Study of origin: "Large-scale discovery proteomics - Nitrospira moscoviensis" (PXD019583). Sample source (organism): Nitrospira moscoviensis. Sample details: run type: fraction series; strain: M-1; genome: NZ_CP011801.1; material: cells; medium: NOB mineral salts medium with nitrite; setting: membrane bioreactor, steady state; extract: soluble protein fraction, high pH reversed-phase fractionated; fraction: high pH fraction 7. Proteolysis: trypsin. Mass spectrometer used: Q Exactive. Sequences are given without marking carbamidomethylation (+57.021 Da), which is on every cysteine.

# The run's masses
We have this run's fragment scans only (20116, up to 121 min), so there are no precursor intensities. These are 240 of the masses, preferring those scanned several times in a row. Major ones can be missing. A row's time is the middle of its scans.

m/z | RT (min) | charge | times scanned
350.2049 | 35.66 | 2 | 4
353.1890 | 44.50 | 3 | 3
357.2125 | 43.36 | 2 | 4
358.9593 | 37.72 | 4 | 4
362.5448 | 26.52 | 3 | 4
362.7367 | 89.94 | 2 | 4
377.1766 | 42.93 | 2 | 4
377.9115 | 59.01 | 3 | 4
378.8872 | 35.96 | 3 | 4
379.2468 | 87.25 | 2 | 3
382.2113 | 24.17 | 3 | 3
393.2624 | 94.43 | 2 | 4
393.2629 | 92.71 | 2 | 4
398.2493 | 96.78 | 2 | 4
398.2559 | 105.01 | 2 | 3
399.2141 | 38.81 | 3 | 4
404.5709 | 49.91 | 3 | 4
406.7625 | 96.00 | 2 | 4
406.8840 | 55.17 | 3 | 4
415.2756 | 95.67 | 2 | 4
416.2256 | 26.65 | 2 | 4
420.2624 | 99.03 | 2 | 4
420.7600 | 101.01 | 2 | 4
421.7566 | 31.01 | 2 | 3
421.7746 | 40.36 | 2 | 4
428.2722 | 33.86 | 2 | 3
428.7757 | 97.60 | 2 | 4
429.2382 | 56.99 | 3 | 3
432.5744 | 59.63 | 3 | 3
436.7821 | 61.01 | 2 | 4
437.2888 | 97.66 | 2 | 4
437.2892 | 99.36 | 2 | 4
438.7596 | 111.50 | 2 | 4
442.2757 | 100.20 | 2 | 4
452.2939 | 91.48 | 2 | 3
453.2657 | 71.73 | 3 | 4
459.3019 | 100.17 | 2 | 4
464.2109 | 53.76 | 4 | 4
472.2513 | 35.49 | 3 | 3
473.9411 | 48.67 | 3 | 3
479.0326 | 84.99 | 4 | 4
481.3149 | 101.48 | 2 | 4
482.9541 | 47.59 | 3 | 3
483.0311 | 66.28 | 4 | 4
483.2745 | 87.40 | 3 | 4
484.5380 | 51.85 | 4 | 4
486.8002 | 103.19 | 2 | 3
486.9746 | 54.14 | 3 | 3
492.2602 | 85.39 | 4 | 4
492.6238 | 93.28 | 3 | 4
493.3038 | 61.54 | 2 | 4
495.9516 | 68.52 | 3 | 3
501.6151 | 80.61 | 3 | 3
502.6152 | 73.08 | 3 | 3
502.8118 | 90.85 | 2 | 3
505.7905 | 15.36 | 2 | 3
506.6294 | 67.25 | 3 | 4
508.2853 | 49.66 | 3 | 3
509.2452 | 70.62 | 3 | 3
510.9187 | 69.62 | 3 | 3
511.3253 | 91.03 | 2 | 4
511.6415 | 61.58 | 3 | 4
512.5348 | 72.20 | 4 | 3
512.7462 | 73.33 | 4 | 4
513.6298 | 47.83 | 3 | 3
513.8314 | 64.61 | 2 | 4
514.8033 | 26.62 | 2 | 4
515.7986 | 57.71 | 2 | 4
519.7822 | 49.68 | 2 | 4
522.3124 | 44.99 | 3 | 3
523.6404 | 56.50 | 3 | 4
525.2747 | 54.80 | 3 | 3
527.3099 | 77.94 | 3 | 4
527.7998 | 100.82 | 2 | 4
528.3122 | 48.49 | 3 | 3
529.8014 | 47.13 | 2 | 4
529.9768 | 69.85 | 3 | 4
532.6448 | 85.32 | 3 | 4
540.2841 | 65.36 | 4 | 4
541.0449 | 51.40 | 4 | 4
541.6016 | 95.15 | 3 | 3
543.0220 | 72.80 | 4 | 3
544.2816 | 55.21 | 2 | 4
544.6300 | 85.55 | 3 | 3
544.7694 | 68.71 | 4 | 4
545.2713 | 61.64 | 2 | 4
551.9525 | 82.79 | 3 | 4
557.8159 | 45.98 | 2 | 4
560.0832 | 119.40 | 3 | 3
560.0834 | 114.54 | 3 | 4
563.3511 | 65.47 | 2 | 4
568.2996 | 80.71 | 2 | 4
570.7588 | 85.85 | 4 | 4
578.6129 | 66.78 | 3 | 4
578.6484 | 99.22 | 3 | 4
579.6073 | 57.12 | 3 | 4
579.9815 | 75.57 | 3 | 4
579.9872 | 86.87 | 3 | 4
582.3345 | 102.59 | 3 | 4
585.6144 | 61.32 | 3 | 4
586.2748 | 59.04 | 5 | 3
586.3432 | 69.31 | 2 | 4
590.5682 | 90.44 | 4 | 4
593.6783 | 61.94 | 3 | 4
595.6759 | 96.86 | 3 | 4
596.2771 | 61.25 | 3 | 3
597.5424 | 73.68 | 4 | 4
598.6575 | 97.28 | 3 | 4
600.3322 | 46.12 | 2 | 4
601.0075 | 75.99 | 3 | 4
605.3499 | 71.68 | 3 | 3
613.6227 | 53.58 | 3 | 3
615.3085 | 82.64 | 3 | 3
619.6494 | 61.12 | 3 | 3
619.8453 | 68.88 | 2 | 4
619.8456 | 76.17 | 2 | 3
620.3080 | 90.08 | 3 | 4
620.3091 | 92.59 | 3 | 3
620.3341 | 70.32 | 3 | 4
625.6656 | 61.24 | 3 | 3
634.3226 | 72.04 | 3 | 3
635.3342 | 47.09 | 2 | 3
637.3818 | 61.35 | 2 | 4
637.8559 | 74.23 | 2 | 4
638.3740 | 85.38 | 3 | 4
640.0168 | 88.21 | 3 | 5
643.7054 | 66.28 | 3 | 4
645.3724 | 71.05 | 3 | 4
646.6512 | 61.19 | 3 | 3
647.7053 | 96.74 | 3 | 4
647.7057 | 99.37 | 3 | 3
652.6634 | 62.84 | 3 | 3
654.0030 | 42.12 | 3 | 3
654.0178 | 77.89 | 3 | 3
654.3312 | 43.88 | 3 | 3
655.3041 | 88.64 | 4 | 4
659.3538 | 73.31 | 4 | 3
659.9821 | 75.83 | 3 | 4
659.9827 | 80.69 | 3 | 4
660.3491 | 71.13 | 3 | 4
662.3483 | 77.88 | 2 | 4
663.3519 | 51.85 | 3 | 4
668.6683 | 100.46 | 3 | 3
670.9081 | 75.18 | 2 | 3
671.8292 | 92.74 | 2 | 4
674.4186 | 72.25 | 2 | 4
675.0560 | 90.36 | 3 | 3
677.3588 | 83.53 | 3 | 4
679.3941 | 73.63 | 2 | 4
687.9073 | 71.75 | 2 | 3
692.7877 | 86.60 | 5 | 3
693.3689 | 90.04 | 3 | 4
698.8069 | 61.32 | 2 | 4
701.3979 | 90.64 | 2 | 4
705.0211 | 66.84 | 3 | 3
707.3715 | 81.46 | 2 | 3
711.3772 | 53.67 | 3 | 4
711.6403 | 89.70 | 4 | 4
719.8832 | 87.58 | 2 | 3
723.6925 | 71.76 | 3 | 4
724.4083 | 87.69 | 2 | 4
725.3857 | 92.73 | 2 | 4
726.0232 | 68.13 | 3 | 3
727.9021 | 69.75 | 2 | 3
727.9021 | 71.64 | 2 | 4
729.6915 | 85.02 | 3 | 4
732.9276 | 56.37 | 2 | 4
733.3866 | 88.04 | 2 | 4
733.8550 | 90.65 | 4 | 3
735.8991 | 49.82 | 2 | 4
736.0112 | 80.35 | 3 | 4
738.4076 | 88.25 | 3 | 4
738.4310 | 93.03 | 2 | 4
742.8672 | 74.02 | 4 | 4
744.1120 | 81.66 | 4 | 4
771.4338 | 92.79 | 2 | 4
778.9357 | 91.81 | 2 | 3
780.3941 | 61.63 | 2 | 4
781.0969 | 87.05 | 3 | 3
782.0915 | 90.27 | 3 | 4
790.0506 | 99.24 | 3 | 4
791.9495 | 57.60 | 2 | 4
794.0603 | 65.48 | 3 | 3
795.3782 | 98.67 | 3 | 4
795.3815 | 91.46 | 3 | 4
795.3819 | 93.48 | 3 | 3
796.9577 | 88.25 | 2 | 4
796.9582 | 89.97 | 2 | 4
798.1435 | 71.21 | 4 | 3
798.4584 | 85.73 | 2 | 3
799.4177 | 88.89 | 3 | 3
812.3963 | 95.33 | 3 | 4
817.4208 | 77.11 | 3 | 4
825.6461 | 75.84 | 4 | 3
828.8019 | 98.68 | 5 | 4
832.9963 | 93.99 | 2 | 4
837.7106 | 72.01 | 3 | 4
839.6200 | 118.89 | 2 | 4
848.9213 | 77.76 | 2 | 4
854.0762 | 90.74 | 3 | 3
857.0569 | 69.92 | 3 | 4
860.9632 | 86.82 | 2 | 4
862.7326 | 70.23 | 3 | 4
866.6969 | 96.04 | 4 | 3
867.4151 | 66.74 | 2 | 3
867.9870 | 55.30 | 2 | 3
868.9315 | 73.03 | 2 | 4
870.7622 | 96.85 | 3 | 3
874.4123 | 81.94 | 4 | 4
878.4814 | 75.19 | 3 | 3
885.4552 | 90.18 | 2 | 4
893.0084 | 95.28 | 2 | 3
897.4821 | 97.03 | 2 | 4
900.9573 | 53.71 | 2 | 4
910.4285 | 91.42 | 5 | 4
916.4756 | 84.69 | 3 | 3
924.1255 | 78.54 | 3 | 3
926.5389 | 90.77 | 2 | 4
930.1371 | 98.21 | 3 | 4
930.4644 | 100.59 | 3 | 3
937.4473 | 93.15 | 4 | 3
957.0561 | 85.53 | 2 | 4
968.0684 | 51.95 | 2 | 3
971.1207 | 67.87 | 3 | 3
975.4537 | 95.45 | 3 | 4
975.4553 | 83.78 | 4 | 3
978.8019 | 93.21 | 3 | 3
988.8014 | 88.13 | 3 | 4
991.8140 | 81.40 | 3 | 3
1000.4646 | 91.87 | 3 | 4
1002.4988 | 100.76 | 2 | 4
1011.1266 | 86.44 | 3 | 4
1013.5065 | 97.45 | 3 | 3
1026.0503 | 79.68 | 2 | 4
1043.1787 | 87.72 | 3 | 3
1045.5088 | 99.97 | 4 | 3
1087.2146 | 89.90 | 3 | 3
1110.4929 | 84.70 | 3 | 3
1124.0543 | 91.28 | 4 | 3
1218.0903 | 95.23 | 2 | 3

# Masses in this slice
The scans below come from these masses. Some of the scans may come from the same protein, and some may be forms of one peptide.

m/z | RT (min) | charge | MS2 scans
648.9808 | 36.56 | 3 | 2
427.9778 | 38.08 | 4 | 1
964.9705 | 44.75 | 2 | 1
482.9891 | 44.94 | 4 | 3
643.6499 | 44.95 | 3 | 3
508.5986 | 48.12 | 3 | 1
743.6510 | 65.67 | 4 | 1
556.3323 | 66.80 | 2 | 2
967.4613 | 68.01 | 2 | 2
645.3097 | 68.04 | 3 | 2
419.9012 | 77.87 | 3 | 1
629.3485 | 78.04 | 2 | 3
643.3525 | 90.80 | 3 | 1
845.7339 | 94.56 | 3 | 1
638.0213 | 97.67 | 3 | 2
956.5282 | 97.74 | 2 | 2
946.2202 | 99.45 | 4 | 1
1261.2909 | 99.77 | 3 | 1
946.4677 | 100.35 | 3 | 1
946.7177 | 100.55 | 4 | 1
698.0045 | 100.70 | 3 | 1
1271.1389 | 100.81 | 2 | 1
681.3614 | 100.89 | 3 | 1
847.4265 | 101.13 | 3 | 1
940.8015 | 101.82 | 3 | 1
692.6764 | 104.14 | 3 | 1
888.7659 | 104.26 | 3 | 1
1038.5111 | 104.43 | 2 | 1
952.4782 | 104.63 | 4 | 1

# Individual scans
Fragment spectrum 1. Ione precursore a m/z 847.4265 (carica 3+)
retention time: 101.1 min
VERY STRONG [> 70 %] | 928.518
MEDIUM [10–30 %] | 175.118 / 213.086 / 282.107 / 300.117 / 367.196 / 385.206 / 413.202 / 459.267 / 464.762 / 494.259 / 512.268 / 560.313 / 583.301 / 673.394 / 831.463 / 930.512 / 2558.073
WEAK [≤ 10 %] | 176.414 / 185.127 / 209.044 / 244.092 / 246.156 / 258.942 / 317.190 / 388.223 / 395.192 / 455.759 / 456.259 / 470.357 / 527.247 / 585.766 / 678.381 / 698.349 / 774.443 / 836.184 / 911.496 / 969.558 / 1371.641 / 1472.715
Fragment annotation:
175.12: y(1) +R
246.16: y(2) +A
317.19: y(3) +A
388.22: y(4) +A
459.27: y(5) +A
560.31: y(6) +T
673.39: y(7) +L
774.44: y(8) +T
831.46: y(9) +G
928.52: y(10) +P
464.76: y(10)++
1472.72: y(15)
185.13: b(2) +AL
911.50: y(10)-NH3
455.76: y(10)-H2O++
678.38: b(7)-H2O
213.09: PD internal
244.09: DQ internal
282.11: PDS-H2O internal
300.12: PDS internal
413.20: LPDS internal
512.27: PDSLV internal
698.35: PDSLVW internal
456.26: y(10)-H2O++ isotope
Suggested sequence: ALPDSLVWWTAEDQPGTLTAAAAR
Reliability: 99%

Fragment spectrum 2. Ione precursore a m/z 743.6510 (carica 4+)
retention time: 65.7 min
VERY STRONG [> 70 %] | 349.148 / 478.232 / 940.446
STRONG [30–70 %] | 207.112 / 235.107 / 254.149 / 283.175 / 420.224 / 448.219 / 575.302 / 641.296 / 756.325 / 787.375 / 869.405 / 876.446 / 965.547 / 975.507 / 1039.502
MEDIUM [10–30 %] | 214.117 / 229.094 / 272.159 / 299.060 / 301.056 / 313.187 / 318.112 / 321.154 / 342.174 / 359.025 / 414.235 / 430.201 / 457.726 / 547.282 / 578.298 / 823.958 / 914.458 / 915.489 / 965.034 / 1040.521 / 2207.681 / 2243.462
Fragment annotation:
575.30: y(5)
787.38: y(7) +PN[+0.9840]
915.49: y(8) +K
823.96: y(15)++
965.03: y(18)++ +PGK
272.16: b(3) +LSA
254.15: b(3)-H2O
Suggested sequence: LSAMDLNNLAPGKPVTVVVHKPN[+0.9840]GEEIK
Reliability: 60%
Not ruled out: something unlisted 40%

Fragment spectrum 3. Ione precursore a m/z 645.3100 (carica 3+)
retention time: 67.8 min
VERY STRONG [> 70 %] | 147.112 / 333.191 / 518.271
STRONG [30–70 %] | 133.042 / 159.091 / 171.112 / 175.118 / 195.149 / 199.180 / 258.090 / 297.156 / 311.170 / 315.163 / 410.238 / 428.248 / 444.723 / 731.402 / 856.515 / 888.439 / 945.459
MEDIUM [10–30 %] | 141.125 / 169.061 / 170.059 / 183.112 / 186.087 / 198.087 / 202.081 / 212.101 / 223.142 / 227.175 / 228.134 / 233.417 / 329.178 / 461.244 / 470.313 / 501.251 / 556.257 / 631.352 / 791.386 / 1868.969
Fragment annotation:
147.11: y(1) +K
333.19: y(2) +W
461.24: y(3) +Q
518.27: y(4) +G
631.35: y(5) +I
791.39: y(6) +C
888.44: y(7) +P
444.72: y(7)++
945.46: y(8) +G
171.11: b(2) +LG
228.13: b(3) +G
329.18: b(4) +T
428.25: b(5) +V
311.17: b(4)-H2O
410.24: b(5)-H2O
186.09: GQ internal
202.08: SN internal
258.09: PC internal
297.16: LSN-H2O internal
315.16: LSN internal
556.26: PCIGQ internal
133.04: imm C(cam)
159.09: imm W
Suggested sequence: LGGTVLSNSCGPCIGQWK
Reliability: 99%

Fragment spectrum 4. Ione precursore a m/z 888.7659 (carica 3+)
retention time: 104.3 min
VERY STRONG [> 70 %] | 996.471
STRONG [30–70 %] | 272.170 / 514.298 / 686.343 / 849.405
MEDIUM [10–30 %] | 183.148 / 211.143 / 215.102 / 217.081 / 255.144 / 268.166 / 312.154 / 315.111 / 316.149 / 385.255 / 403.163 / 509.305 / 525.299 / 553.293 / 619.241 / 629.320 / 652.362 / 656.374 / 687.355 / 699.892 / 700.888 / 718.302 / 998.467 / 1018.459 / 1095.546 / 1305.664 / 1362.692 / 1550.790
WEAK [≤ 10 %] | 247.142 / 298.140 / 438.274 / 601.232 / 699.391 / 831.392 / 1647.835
Fragment annotation:
272.17: y(2) +PR
385.26: y(3) +L
514.30: y(4) +E
629.32: y(5) +D
686.34: y(6) +G
849.41: y(7) +Y
996.47: y(8) +F
1095.55: y(9) +V
1305.66: y(11) +PL
1362.69: y(12) +G
1550.79: y(14) +ST
1647.84: y(15) +P
217.08: b(2) +TD
316.15: b(3) +V
619.24: b(6) +GMD
718.30: b(7) +V
831.39: b(8) +L
255.14: y(2)-NH3
298.14: b(3)-H2O
601.23: b(6)-H2O
183.15: PL-CO internal
211.14: PL internal
215.10: DV internal
247.14: VF internal
268.17: GPL internal
403.16: DVGM internal
553.29: PSTGPL internal
Suggested sequence: TDVGMDVLWPSTGPLVFYGDELPR
Reliability: 99%

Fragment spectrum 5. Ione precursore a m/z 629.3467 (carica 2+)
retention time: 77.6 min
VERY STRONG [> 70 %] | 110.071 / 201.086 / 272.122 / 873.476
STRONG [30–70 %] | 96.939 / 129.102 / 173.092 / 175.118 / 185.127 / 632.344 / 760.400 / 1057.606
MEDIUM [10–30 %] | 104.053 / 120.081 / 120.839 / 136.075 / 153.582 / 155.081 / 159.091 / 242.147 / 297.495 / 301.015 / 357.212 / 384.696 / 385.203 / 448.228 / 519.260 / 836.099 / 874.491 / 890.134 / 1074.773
Fragment annotation:
175.12: y(1) +R
448.23: y(3) +WS
519.26: y(4) +A
632.34: y(5) +L
760.40: y(6) +Q
873.48: y(7) +L
1057.61: y(9) +AL
201.09: b(2) +AE
272.12: b(3) +A
385.20: b(4) +L
173.09: a(2)
357.21: a(4)
185.13: AL internal
242.15: LQ internal
159.09: imm W
Suggested sequence: AEALLQLAWSR
Reliability: 99%

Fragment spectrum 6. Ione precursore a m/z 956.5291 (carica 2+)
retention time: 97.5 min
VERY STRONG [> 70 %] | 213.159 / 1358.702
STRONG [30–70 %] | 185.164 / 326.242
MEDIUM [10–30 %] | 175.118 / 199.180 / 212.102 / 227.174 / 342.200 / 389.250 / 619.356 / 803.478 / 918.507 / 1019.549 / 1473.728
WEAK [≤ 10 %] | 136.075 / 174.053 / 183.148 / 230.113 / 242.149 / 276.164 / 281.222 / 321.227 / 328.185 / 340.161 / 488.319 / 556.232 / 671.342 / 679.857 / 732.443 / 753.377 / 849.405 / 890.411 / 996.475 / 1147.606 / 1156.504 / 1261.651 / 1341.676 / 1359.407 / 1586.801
Fragment annotation:
175.12: y(1) +R
276.16: y(2) +T
389.25: y(3) +L
488.32: y(4) +V
619.36: y(5) +M
732.44: y(6) +L
803.48: y(7) +A
918.51: y(8) +D
1019.55: y(9) +T
1147.61: y(10) +Q
1261.65: y(11) +N
1358.70: y(12) +P
679.86: y(12)++
1473.73: y(13) +D
1586.80: y(14) +I
213.16: b(2) +VL
326.24: b(3) +I
1341.68: y(12)-NH3
671.34: y(12)-NH3++
185.16: a(2)
199.18: LI-CO internal
212.10: PN internal
227.17: LI internal
230.11: QT internal
340.16: PNQ internal
342.20: IID internal
556.23: PNQTD internal
Suggested sequence: VLIIDPNQTDALMVLTR
Reliability: 99%

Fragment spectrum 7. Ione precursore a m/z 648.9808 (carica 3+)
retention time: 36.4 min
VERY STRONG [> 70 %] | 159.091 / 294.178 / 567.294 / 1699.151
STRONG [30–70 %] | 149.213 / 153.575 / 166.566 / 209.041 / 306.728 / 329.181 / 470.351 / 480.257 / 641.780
Fragment annotation:
294.18: y(2) +FK
480.26: y(3) +W
567.29: y(4) +S
329.18: b(3) +VQT
159.09: imm W
Suggested sequence: VQTHHSM[+15.9949]TAQQISWFK
Reliability: 90%

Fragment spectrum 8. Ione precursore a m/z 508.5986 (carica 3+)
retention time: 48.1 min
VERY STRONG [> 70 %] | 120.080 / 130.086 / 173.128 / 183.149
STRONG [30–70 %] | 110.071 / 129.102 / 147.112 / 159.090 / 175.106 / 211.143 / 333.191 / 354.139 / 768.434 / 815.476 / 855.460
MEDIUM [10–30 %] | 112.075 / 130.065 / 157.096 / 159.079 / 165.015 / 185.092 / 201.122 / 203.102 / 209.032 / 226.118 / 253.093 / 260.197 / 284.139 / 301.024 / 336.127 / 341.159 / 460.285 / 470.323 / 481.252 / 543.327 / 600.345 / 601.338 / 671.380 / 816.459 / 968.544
Fragment annotation:
147.11: y(1) +K
260.20: y(2) +L
543.33: y(4) +PW
600.35: y(5) +G
671.38: y(6) +A
768.43: y(7) +P
855.46: y(8) +S
968.54: y(9) +I
203.10: b(2) +TT
129.10: y(1)-H2O
130.09: y(1)-NH3
185.09: b(2)-H2O
175.11: a(2)
226.12: PAG internal
336.13: TDH-H2O internal
341.16: GPW internal
354.14: TDH internal
110.07: imm H
159.09: imm W
Suggested sequence: TTTDHISPAGPWLK
Reliability: 99%

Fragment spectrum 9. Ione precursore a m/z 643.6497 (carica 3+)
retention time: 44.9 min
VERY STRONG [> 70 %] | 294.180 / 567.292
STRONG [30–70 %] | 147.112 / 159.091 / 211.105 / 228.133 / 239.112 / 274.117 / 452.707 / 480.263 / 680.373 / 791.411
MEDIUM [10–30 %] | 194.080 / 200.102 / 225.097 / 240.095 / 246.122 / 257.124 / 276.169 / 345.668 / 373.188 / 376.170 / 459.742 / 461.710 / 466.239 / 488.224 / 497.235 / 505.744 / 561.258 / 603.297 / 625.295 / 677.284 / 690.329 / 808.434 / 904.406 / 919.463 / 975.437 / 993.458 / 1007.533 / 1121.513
Relative to scan 7, the neutral mass is about 15.99 Da lighter. Shared peaks include that scan's y(2), y(3) and y(4).
Fragment annotation:
147.11: y(1) +K
294.18: y(2) +F
480.26: y(3) +W
567.29: y(4) +S
680.37: y(5) +I
808.43: y(6) +Q
1007.53: y(8) +AQ
228.13: b(2) +VQ
466.24: b(4) +TH
603.30: b(5) +H
690.33: b(6) +S
345.67: b(6)++
461.71: b(8)++ +MT
993.46: b(9) +A
497.24: b(9)++
1121.51: b(10) +Q
561.26: b(10)++
625.30: b(11)++ +Q
276.17: y(2)-H2O
791.41: y(6)-NH3
919.46: y(7)-NH3
459.74: y(7)-H2O++
211.11: b(2)-NH3
904.41: b(8)-H2O
452.71: b(8)-H2O++
975.44: b(9)-H2O
488.22: b(9)-H2O++
200.10: AQ internal
225.10: HS internal
239.11: TH internal
246.12: SW-CO internal
257.12: QQ internal
274.12: SW internal
376.17: THH internal
159.09: imm W
Suggested sequence: VQTHHSMTAQQISWFK
Reliability: 99%

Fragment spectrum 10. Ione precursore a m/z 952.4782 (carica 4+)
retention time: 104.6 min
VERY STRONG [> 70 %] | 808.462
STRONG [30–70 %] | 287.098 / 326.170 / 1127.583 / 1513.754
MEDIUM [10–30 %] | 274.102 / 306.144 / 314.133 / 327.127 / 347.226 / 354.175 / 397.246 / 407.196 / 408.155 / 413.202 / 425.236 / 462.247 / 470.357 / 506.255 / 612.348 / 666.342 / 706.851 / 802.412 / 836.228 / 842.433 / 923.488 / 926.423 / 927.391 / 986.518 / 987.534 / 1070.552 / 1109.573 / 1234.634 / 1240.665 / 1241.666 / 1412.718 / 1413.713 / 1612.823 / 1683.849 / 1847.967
Fragment annotation:
347.23: y(3) +TVK
612.35: y(5) +HQ
808.46: y(7) +PV
923.49: y(8) +D
462.25: y(8)++
1070.55: y(9) +F
1127.58: y(10) +G
1240.67: y(11) +L
1412.72: y(13) +GD
706.85: y(13)++
1513.75: y(14) +T
1612.82: y(15) +V
1683.85: y(16) +A
842.43: y(16)++
287.10: b(3) +NDG
1109.57: y(10)-H2O
926.42: b(9)-H2O
927.39: b(9)-NH3
274.10: TGD internal
306.14: AYA internal
314.13: SPE internal
326.17: PEV internal
413.20: SPEV internal
425.24: PEVV internal
1241.67: y(11) isotope
1413.71: y(13) isotope
Suggested sequence: NDGINETLSFLASPEVVTAYAVTGDLGFDPVHQTVK with an M+2 precursor
Reliability: 85%
Not ruled out: something unlisted 15%

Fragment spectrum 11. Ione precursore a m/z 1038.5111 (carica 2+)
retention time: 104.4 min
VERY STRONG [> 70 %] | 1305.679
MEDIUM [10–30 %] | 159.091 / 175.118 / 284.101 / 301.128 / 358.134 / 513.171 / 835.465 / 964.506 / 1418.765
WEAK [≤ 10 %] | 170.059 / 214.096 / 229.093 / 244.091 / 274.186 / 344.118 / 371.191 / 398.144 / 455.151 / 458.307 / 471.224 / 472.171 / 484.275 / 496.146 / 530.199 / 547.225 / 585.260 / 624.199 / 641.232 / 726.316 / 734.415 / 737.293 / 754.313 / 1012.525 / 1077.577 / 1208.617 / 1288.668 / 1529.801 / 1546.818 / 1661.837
Fragment annotation:
175.12: y(1) +R
274.19: y(2) +V
458.31: y(4) +AL
734.42: y(6) +FE
835.47: y(7) +T
964.51: y(8) +E
1208.62: y(10) +MI
1305.68: y(11) +P
1418.77: y(12) +L
1546.82: y(13) +Q
1661.84: y(14) +D
301.13: b(2) +WN
530.20: b(4) +ND
1529.80: y(13)-NH3
284.10: b(2)-NH3
398.14: b(3)-NH3
513.17: b(4)-NH3
641.23: b(5)-NH3
754.31: b(6)-NH3
229.09: NN internal
244.09: DQ internal
344.12: NND internal
358.13: NDQ internal
471.22: PMIE internal
159.09: imm W
Suggested sequence: WNNDQLPMIETFEALVR
Reliability: 99%

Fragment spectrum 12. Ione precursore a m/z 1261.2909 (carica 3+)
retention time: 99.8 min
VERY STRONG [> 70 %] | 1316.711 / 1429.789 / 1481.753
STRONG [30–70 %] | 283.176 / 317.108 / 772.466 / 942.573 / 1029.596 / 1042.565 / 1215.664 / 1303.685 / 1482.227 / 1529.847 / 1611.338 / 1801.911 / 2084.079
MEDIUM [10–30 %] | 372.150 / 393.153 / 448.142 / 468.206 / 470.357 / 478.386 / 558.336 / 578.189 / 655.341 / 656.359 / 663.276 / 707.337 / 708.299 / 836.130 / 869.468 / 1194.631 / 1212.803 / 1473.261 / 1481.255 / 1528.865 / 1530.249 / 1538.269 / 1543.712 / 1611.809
Fragment annotation:
558.34: y(5)
772.47: y(7) +TI
942.57: y(9) +GL
1029.60: y(10) +S
1215.66: y(12) +GE
1316.71: y(13) +T
1429.79: y(14) +L
1528.87: y(15) +V
1042.57: y(21)++
1481.26: y(30)++
1611.34: y(32)++ +FL
708.30: b(6)
283.18: PGK internal
317.11: SDN internal
1481.75: y(30)++ isotope
Suggested sequence: ISDNMFLGANNAFSSEPGKGTDVLTGESGLTIAQIAR
Reliability: 90%

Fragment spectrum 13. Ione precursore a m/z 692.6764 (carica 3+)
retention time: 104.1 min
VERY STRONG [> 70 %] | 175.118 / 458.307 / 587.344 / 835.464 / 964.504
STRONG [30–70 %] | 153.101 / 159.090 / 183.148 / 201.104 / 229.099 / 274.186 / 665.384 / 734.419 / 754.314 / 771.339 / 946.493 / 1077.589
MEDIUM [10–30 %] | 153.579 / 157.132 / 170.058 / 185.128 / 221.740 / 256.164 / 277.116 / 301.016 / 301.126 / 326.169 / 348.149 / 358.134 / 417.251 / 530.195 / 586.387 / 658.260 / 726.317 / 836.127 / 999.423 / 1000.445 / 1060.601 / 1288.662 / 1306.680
Same neutral mass as scan 11, in a different charge state and at about the same time. Recurring here: that scan's b(2), b(4), y(1), y(2), y(4), y(6), y(7) and y(8).
Fragment annotation:
175.12: y(1) +R
274.19: y(2) +V
458.31: y(4) +AL
587.34: y(5) +E
734.42: y(6) +F
835.46: y(7) +T
964.50: y(8) +E
1077.59: y(9) +I
301.13: b(2) +WN
530.20: b(4) +ND
658.26: b(5) +Q
771.34: b(6) +L
999.42: b(8) +PM
946.49: y(8)-H2O
1288.66: y(11)-NH3
754.31: b(6)-NH3
157.13: AL-CO internal
185.13: AL internal
201.10: PM-CO internal
229.10: PM internal
277.12: FE internal
358.13: NDQ internal
159.09: imm W
Suggested sequence: WNNDQLPMIETFEALVR
Reliability: 99%

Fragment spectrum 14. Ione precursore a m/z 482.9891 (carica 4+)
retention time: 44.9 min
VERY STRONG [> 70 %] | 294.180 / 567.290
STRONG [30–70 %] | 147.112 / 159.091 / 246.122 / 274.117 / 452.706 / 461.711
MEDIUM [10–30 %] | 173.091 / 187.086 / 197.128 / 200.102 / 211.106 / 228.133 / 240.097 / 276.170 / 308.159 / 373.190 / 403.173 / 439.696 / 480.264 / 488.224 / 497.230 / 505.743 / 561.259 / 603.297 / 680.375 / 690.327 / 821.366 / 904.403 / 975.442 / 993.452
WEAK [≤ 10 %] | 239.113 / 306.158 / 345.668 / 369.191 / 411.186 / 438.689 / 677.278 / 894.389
Same neutral mass as scan 9, in a different charge state and at about the same time. Recurring here: scan 9's b(8)++, b(9), b(9)++, b(10)++, y(1), y(2), y(4) and y(5).
Fragment annotation:
147.11: y(1) +K
294.18: y(2) +F
567.29: y(4) +SW
680.38: y(5) +I
228.13: b(2) +VQ
603.30: b(5) +THH
690.33: b(6) +S
345.67: b(6)++
821.37: b(7) +M
411.19: b(7)++
461.71: b(8)++ +T
993.45: b(9) +A
497.23: b(9)++
561.26: b(10)++ +Q
276.17: y(2)-H2O
211.11: b(2)-NH3
904.40: b(8)-H2O
452.71: b(8)-H2O++
975.44: b(9)-H2O
488.22: b(9)-H2O++
173.09: TA internal
200.10: AQ internal
239.11: TH internal
246.12: SW-CO internal
274.12: SW internal
159.09: imm W
Suggested sequence: VQTHHSMTAQQISWFK
Reliability: 99%

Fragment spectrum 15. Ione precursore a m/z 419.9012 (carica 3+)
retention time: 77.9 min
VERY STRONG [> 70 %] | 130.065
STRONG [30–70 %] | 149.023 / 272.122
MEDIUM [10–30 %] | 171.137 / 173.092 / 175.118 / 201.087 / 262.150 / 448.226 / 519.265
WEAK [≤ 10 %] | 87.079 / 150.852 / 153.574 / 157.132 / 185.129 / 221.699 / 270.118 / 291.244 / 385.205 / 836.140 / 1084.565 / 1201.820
The same neutral mass as scan 5, in a different charge state and at about the same time. Recurring here: that scan's b(2), b(3), b(4), y(1), y(3) and y(4).
Fragment annotation:
175.12: y(1) +R
262.15: y(2) +S
448.23: y(3) +W
519.27: y(4) +A
201.09: b(2) +AE
272.12: b(3) +A
385.21: b(4) +L
173.09: a(2)
Suggested sequence: AEALLQLAWSR
Reliability: 99%

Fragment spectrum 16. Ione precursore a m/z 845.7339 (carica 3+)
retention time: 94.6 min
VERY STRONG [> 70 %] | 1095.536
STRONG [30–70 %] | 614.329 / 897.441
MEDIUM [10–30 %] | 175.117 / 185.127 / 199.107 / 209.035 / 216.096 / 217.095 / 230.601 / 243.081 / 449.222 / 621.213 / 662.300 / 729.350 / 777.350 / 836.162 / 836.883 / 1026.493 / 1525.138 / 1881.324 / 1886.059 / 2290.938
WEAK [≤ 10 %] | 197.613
Fragment annotation:
175.12: y(1) +R
614.33: y(4) +YLY
729.35: y(5) +D
897.44: y(7) +PA
449.22: y(7)++
1095.54: y(9) +PT
185.13: b(2) +LA
199.11: PT internal
216.10: SQ internal
Suggested sequence: LALSNGM[+15.9949]EMGGFSQPTPADYLYR with an M+1 precursor
Reliability: 40%
Not ruled out: LALSNGMEM[+15.9949]GGFSQPTPADYLYR with an M+1 precursor 40%; LALSN[+0.9840]GM[+15.9949]EMGGFSQPTPADYLYR 10%

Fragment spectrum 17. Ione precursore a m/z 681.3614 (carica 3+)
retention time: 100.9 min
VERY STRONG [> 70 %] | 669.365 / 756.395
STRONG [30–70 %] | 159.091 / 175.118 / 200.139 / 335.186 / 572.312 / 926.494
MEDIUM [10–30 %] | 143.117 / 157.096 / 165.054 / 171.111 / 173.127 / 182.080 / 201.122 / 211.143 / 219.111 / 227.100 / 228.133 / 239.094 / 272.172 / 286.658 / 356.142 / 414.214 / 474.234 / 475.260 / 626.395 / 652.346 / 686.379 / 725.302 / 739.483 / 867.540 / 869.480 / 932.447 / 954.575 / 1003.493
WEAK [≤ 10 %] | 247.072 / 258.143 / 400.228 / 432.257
Fragment annotation:
175.12: y(1) +R
475.26: y(5)
572.31: y(6) +P
286.66: y(6)++
669.37: y(7) +P
335.19: y(7)++
756.40: y(8) +S
869.48: y(9) +I
926.49: y(10) +G
211.14: b(2) +LP
686.38: b(7)
932.45: b(9) +MD
1003.49: b(10) +A
400.23: y(4)-H2O
143.12: LG-CO internal
157.10: GV internal
171.11: LG internal
173.13: IS-CO internal
201.12: IS internal
219.11: AF internal
247.07: MD internal
258.14: GIS internal
474.23: PASAF internal
Suggested sequence: LPASAFVMDALGISPPGSGVR
Reliability: 99%

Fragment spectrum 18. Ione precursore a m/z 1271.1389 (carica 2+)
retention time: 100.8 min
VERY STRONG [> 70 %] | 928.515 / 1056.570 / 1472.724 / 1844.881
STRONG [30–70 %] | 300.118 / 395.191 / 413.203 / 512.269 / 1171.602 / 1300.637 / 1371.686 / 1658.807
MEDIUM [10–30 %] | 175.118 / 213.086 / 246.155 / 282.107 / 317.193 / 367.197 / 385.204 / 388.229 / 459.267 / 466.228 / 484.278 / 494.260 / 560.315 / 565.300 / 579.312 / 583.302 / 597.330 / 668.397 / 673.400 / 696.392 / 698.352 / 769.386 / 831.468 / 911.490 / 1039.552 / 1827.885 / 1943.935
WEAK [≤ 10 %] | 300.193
Fragment annotation:
175.12: y(1) +R
246.16: y(2) +A
317.19: y(3) +A
388.23: y(4) +A
459.27: y(5) +A
560.32: y(6) +T
673.40: y(7) +L
831.47: y(9) +GT
928.52: y(10) +P
1056.57: y(11) +Q
1171.60: y(12) +D
1300.64: y(13) +E
1371.69: y(14) +A
1472.72: y(15) +T
1658.81: y(16) +W
1844.88: y(17) +W
1943.94: y(18) +V
597.33: b(6)
696.39: b(7) +V
911.49: y(10)-NH3
1039.55: y(11)-NH3
1827.89: y(17)-NH3
466.23: b(5)-H2O
579.31: b(6)-H2O
668.40: a(7)
213.09: PD internal
282.11: PDS-H2O internal
300.12: PDS internal
300.19: SLV internal
413.20: LPDS internal
512.27: PDSLV internal
698.35: PDSLVW internal
Suggested sequence: ALPDSLVWWTAEDQPGTLTAAAAR with an M+1 precursor
Reliability: 99%

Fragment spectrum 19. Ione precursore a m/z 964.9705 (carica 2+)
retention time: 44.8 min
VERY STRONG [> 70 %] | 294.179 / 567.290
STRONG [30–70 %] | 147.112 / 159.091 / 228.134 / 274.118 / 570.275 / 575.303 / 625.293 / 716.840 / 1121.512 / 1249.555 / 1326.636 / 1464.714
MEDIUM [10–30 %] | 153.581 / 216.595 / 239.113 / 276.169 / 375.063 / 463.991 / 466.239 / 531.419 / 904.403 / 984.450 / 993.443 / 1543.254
The same neutral mass as scan 9, at another charge and at about the same time. Shared peaks include that scan's b(2), b(4), b(9), b(10), b(11)++, y(1), y(2) and y(4).
Fragment annotation:
147.11: y(1) +K
294.18: y(2) +F
567.29: y(4) +SW
1326.64: y(11)
228.13: b(2) +VQ
466.24: b(4) +TH
993.44: b(9)
1121.51: b(10) +Q
1249.56: b(11) +Q
625.29: b(11)++
276.17: y(2)-H2O
904.40: b(8)-H2O
716.84: b(13)-NH3++
239.11: TH internal
274.12: SW internal
159.09: imm W
Suggested sequence: VQTHHSMTAQQISWFK
Reliability: 99%

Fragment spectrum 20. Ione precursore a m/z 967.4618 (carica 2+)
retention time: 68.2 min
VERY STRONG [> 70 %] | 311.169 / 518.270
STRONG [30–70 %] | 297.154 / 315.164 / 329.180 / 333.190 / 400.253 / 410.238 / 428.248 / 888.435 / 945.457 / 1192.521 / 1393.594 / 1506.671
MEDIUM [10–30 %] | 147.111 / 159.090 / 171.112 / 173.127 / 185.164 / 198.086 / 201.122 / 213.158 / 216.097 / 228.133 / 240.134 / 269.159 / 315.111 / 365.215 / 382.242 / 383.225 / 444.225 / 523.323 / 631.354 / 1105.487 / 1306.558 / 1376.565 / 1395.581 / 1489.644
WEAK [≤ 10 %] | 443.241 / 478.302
Same neutral mass as scan 3, in a different charge state and at about the same time. The peaks in common include scan 3's b(4), b(5), y(1), y(2), y(4), y(5), y(7) and y(8).
Fragment annotation:
147.11: y(1) +K
333.19: y(2) +W
518.27: y(4) +GQ
631.35: y(5) +I
888.44: y(7) +PC
945.46: y(8) +G
1105.49: y(9) +C
1192.52: y(10) +S
1306.56: y(11) +N
1393.59: y(12) +S
1506.67: y(13) +L
171.11: b(2) +LG
228.13: b(3) +G
329.18: b(4) +T
428.25: b(5) +V
444.23: y(3)-NH3
1376.57: y(12)-NH3
1489.64: y(13)-NH3
311.17: b(4)-H2O
410.24: b(5)-H2O
523.32: b(6)-H2O
400.25: a(5)
173.13: TV-CO internal
185.16: VL-CO internal
198.09: GGT-H2O internal
201.12: TV internal
213.16: VL internal
216.10: GGT internal
297.15: LSN-H2O internal
315.11: CGP internal
315.16: LSN internal
159.09: imm W
Suggested sequence: LGGTVLSNSCGPCIGQWK
Reliability: 99%

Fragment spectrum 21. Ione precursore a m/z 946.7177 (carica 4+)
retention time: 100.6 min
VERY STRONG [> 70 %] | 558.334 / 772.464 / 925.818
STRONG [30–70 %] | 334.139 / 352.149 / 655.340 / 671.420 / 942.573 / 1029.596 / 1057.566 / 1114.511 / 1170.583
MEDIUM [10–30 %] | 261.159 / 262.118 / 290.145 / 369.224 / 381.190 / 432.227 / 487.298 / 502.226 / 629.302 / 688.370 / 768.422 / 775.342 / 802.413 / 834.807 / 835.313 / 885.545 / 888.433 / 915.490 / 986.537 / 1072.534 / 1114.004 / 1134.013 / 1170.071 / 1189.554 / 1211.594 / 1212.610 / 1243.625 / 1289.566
Fragment annotation:
487.30: y(4)
558.33: y(5) +A
671.42: y(6) +I
772.46: y(7) +T
885.55: y(8) +L
942.57: y(9) +G
1029.60: y(10) +S
Suggested sequence: ISDNMFLGANNAFSSEPGKGTDVLTGESGLTIAQIAR with an M+2 precursor
Reliability: 25%
Not ruled out: ISDN[+0.9840]MFLGANNAFSSEPGKGTDVLTGESGLTIAQIAR with an M+1 precursor 10%; ISDNMFLGANN[+0.9840]AFSSEPGKGTDVLTGESGLTIAQIAR with an M+1 precursor 10%; ISDNMFLGAN[+0.9840]NAFSSEPGKGTDVLTGESGLTIAQIAR with an M+1 precursor 10%; something unlisted 45%

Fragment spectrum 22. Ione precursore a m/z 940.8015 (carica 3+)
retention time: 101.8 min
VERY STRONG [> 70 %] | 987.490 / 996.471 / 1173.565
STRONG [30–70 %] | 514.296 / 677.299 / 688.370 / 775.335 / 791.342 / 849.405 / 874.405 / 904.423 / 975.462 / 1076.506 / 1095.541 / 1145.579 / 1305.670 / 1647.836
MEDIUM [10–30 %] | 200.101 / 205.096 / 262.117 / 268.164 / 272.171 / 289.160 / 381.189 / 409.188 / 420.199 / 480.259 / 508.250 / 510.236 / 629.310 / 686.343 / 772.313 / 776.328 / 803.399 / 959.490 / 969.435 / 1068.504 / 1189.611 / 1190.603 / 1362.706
Compared with scan 4, this peptide measures about 156.11 Da heavier. The peaks in common include scan 4's y(4), y(6), y(7), y(8), y(9), y(11), y(12) and y(15). Moved by the same mass: that scan's b(6) to 775.34 (b(7) here), b(7) to 874.41 (b(8) here), b(8) to 987.49 (b(9) here).
Fragment annotation:
272.17: y(2) +PR
514.30: y(4) +EL
686.34: y(6) +GD
849.41: y(7) +Y
996.47: y(8) +F
1095.54: y(9) +V
1305.67: y(11) +PL
1362.71: y(12) +G
1647.84: y(15) +PST
775.34: b(7)
874.41: b(8) +V
987.49: b(9) +L
1173.57: b(10) +W
1190.60: y(10)-H2O
959.49: a(9)
1145.58: a(10)
268.16: GPL internal
Suggested sequence: RTDVGMDVLWPSTGPLVFYGDELPR
Reliability: 99%

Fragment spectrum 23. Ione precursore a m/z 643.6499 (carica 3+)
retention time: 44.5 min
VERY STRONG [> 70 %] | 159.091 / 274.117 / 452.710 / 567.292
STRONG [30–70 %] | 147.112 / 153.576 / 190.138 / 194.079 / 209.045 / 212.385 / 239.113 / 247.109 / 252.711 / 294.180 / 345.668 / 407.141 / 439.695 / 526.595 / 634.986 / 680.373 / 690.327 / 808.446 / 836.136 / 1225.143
The same neutral mass as scan 14, at another charge and at about the same time. Shared peaks include that scan's b(6), b(6)++, y(1), y(2), y(4) and y(5).
Fragment annotation:
147.11: y(1) +K
294.18: y(2) +F
567.29: y(4) +SW
680.37: y(5) +I
690.33: b(6)
345.67: b(6)++
452.71: b(8)-H2O++
239.11: TH internal
274.12: SW internal
159.09: imm W
Suggested sequence: VQTHHSMTAQQISWFK
Reliability: 90%

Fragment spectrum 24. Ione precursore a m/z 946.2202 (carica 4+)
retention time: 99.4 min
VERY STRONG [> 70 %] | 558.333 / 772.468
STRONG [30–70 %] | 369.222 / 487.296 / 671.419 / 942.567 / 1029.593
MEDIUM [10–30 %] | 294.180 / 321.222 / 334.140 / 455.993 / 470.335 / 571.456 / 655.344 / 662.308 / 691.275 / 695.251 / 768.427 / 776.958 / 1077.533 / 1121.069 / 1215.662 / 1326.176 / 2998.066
Same neutral mass as scan 12, in a different charge state and at about the same time. The peaks in common include scan 12's y(5), y(7), y(9), y(10) and y(12).
Fragment annotation:
487.30: y(4)
558.33: y(5) +A
671.42: y(6) +I
772.47: y(7) +T
942.57: y(9) +GL
1029.59: y(10) +S
1215.66: y(12) +GE
691.28: b(6)-NH3
Suggested sequence: ISDNMFLGANNAFSSEPGKGTDVLTGESGLTIAQIAR
Reliability: 60%
Not ruled out: something unlisted 40%

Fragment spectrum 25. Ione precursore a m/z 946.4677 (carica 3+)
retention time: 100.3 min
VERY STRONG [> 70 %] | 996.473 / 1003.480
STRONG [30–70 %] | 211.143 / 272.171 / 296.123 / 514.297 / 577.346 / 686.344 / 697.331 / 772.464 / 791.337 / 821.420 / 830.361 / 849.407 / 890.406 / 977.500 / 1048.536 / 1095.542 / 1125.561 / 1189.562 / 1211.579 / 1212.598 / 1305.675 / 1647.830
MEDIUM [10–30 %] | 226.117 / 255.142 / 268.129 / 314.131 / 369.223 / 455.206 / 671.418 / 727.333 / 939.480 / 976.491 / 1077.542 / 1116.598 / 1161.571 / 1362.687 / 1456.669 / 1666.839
Fragment annotation:
272.17: y(2) +PR
514.30: y(4) +EL
686.34: y(6) +GD
849.41: y(7) +Y
996.47: y(8) +F
1095.54: y(9) +V
1305.68: y(11) +PL
1362.69: y(12) +G
1647.83: y(15) +PST
791.34: b(7)
890.41: b(8) +V
1003.48: b(9) +L
1189.56: b(10) +W
255.14: y(2)-NH3
1077.54: y(9)-H2O
727.33: b(7)-CH4SO
939.48: b(9)-CH4SO
1125.56: b(10)-CH4SO
1456.67: b(13)-H2O
1161.57: a(10)
211.14: PL internal
Suggested sequence: RTDVGM[+15.9949]DVLWPSTGPLVFYGDELPR with an M+1 precursor
Reliability: 99%

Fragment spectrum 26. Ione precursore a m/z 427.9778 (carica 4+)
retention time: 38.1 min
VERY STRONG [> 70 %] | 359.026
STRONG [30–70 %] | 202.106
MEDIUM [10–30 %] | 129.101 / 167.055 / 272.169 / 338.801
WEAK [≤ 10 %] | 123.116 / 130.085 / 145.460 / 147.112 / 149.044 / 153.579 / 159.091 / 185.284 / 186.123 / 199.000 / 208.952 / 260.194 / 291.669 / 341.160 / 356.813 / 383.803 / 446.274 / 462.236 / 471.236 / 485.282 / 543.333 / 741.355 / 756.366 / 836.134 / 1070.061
Compared with scan 8, the neutral mass is about 185.11 Da heavier. Recurring here: scan 8's y(1), y(2) and y(4).
Fragment annotation:
147.11: y(1) +K
260.19: y(2) +L
446.27: y(3) +W
543.33: y(4) +P
272.17: y(4)++
186.12: b(2) +GK
741.36: b(7)
471.24: b(9)++ +IS
129.10: y(1)-H2O
130.09: y(1)-NH3
462.24: b(9)-H2O++
159.09: imm W
Suggested sequence: GKTTTDHISPAGPWLK
Reliability: 90%

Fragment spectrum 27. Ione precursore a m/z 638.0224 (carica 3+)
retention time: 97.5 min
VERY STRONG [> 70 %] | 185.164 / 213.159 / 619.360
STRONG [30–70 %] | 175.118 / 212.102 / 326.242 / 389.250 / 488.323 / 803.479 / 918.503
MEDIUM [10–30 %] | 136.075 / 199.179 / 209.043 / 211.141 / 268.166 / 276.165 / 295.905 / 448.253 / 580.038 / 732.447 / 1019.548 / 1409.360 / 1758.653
The same neutral mass as scan 6, in a different charge state and at about the same time. The peaks in common include scan 6's y(2), y(3), y(4), y(5), y(6), y(7), y(8) and y(9).
Fragment annotation:
175.12: y(1) +R
276.17: y(2) +T
389.25: y(3) +L
488.32: y(4) +V
619.36: y(5) +M
732.45: y(6) +L
803.48: y(7) +A
918.50: y(8) +D
1019.55: y(9) +T
213.16: b(2) +VL
326.24: b(3) +I
185.16: a(2)
212.10: PN internal
Suggested sequence: VLIIDPNQTDALMVLTR
Reliability: 99%

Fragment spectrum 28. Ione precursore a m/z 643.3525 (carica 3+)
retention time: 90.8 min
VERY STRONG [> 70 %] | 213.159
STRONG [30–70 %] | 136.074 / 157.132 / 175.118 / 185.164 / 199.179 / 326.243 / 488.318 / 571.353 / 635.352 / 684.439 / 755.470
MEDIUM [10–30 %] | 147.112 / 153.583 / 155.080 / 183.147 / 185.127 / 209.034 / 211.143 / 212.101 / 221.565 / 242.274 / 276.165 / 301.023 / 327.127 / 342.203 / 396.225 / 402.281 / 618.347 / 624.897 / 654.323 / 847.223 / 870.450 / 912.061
Compared with scan 27, this peptide measures about 15.99 Da heavier. The peaks in common include scan 27's b(2), b(3), y(1), y(2) and y(4). Shifted by that mass: scan 27's y(5) to 635.35.
Fragment annotation:
175.12: y(1) +R
276.17: y(2) +T
488.32: y(4) +VL
635.35: y(5) +M[+15.9949]
213.16: b(2) +VL
326.24: b(3) +I
571.35: y(5)-CH4SO
684.44: y(6)-CH4SO
755.47: y(7)-CH4SO
185.16: a(2)
327.13: DPN internal
342.20: IID internal
Suggested sequence: VLIIDPNQTDALM[+15.9949]VLTR
Reliability: 90%

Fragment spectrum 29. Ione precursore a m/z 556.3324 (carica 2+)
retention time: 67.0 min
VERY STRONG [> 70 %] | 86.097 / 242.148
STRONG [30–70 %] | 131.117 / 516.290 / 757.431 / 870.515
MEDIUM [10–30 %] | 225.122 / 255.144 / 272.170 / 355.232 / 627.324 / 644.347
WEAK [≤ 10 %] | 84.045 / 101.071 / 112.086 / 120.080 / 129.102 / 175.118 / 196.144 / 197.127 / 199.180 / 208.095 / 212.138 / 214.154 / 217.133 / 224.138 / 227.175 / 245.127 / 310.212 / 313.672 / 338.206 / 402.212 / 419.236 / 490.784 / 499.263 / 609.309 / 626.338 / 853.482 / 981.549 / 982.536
Fragment annotation:
175.12: y(1) +R
272.17: y(2) +P
419.24: y(3) +F
516.29: y(4) +P
644.35: y(5) +Q
757.43: y(6) +L
870.52: y(7) +L
242.15: b(2) +LQ
355.23: b(3) +L
255.14: y(2)-NH3
402.21: y(3)-NH3
499.26: y(4)-NH3
627.32: y(5)-NH3
853.48: y(7)-NH3
981.55: y(8)-NH3
224.14: b(2)-H2O
225.12: b(2)-NH3
338.21: b(3)-NH3
214.15: a(2)
199.18: LL-CO internal
217.13: PF-CO internal
227.18: LL internal
245.13: PF internal
84.05: imm Q-NH3
86.10: imm L/I
101.07: imm Q
112.09: imm R-NH3
120.08: imm F
Suggested sequence: LQLLQPFPR
Reliability: 99%

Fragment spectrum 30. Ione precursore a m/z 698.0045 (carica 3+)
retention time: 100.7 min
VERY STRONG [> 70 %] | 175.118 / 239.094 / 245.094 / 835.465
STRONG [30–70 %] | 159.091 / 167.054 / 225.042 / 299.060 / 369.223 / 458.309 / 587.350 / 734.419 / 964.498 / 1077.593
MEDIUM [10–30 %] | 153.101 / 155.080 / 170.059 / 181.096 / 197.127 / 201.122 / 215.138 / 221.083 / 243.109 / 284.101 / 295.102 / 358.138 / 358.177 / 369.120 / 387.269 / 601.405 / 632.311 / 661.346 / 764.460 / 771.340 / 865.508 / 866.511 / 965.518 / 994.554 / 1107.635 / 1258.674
Relative to scan 11, the neutral mass is about 15.98 Da heavier. Shared peaks include scan 11's y(1), y(4), y(6) and y(7).
Fragment annotation:
175.12: y(1) +R
387.27: y(3) +LV
458.31: y(4) +A
587.35: y(5) +E
734.42: y(6) +F
835.47: y(7) +T
1077.59: y(9) +IE
661.35: y(11)++ +PM[+15.9949]
771.34: b(6)
284.10: b(2)-NH3
358.14: NDQ internal
358.18: LPM[+15.9949] internal
159.09: imm W
Suggested sequence: WNNDQLPM[+15.9949]IETFEALVR
Reliability: 99%
Further peaks fit a co-eluting peptide: NQAGTPNPGFLETYLTLVR (3+, m/z 697.70): b(2) 243.11, y(5) 601.41, y(6) 764.46, y(7) 865.51, y(8) 994.55, y(9) 1107.64

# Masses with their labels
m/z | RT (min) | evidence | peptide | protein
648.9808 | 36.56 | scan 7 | VQTHHSM[+15.9949]TAQQISWFK | acnA
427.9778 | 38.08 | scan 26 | GKTTTDHISPAGPWLK | acnA
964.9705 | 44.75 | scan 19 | VQTHHSMTAQQISWFK | acnA
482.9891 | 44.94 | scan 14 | VQTHHSMTAQQISWFK | acnA
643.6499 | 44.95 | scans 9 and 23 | VQTHHSMTAQQISWFK | acnA
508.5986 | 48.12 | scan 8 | TTTDHISPAGPWLK | acnA
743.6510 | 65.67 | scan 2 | LSAMDLNNLAPGKPVTVVVHKPN[+0.9840]GEEIK (uncertain) | acnA, if the peptide is right
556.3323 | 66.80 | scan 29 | LQLLQPFPR | acnA
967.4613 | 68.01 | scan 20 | LGGTVLSNSCGPCIGQWK | acnA
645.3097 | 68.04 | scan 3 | LGGTVLSNSCGPCIGQWK | acnA
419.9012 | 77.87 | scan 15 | AEALLQLAWSR | Uncharacterized protein (A0A0K2GJ39)
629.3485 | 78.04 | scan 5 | AEALLQLAWSR | Uncharacterized protein (A0A0K2GJ39)
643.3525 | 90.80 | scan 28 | VLIIDPNQTDALM[+15.9949]VLTR | Uncharacterized protein (A0A0K2GJ39)
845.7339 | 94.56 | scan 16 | LALSNGM[+15.9949]EMGGFSQPTPADYLYR with an M+1 precursor (modification uncertain) | Uncharacterized protein (A0A0K2GJ39)
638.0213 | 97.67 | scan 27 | VLIIDPNQTDALMVLTR | Uncharacterized protein (A0A0K2GJ39)
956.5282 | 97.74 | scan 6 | VLIIDPNQTDALMVLTR | Uncharacterized protein (A0A0K2GJ39)
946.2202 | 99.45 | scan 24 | ISDNMFLGANNAFSSEPGKGTDVLTGESGLTIAQIAR (uncertain) | acnA, if the peptide is right
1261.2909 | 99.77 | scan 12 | ISDNMFLGANNAFSSEPGKGTDVLTGESGLTIAQIAR | acnA
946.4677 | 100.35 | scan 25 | RTDVGM[+15.9949]DVLWPSTGPLVFYGDELPR with an M+1 precursor | Uncharacterized protein (A0A0K2GJ39)
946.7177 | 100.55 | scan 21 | ISDNMFLGANNAFSSEPGKGTDVLTGESGLTIAQIAR with an M+2 precursor (only a guess) | acnA, if the peptide is right
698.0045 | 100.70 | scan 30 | WNNDQLPM[+15.9949]IETFEALVR | Uncharacterized protein (A0A0K2GJ39)
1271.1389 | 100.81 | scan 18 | ALPDSLVWWTAEDQPGTLTAAAAR with an M+1 precursor | Uncharacterized protein (A0A0K2GJ39)
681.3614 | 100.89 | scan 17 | LPASAFVMDALGISPPGSGVR | Uncharacterized protein (A0A0K2GJ39)
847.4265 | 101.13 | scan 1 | ALPDSLVWWTAEDQPGTLTAAAAR | Uncharacterized protein (A0A0K2GJ39)
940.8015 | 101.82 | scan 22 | RTDVGMDVLWPSTGPLVFYGDELPR | Uncharacterized protein (A0A0K2GJ39)
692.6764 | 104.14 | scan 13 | WNNDQLPMIETFEALVR | Uncharacterized protein (A0A0K2GJ39)
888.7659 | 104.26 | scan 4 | TDVGMDVLWPSTGPLVFYGDELPR | Uncharacterized protein (A0A0K2GJ39)
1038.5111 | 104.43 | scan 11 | WNNDQLPMIETFEALVR | Uncharacterized protein (A0A0K2GJ39)
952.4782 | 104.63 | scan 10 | NDGINETLSFLASPEVVTAYAVTGDLGFDPVHQTVK with an M+2 precursor | acnA

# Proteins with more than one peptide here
- Scans 1, 4, 5, 6, 11, 13, 15, 16, 17, 18, 22, 25, 27, 28 and 30: 8 peptides of Uncharacterized protein (NITMOv2_4591, A0A0K2GJ39). These scans cover residues 111-156, 272-295, 312-328, 369-391, 419-435 and 446-456 of its 566 residues.
- Scans 3, 7, 8, 9, 10, 12, 14, 19, 20, 23, 26 and 29: 7 peptides of Aconitate hydratase A (acnA, A0A0K2G845). These scans cover residues 410-427, 451-486, 536-544, 561-576, 584-620 and 724-739 of its 748 residues. Scans 2, 21 and 24 may belong here too.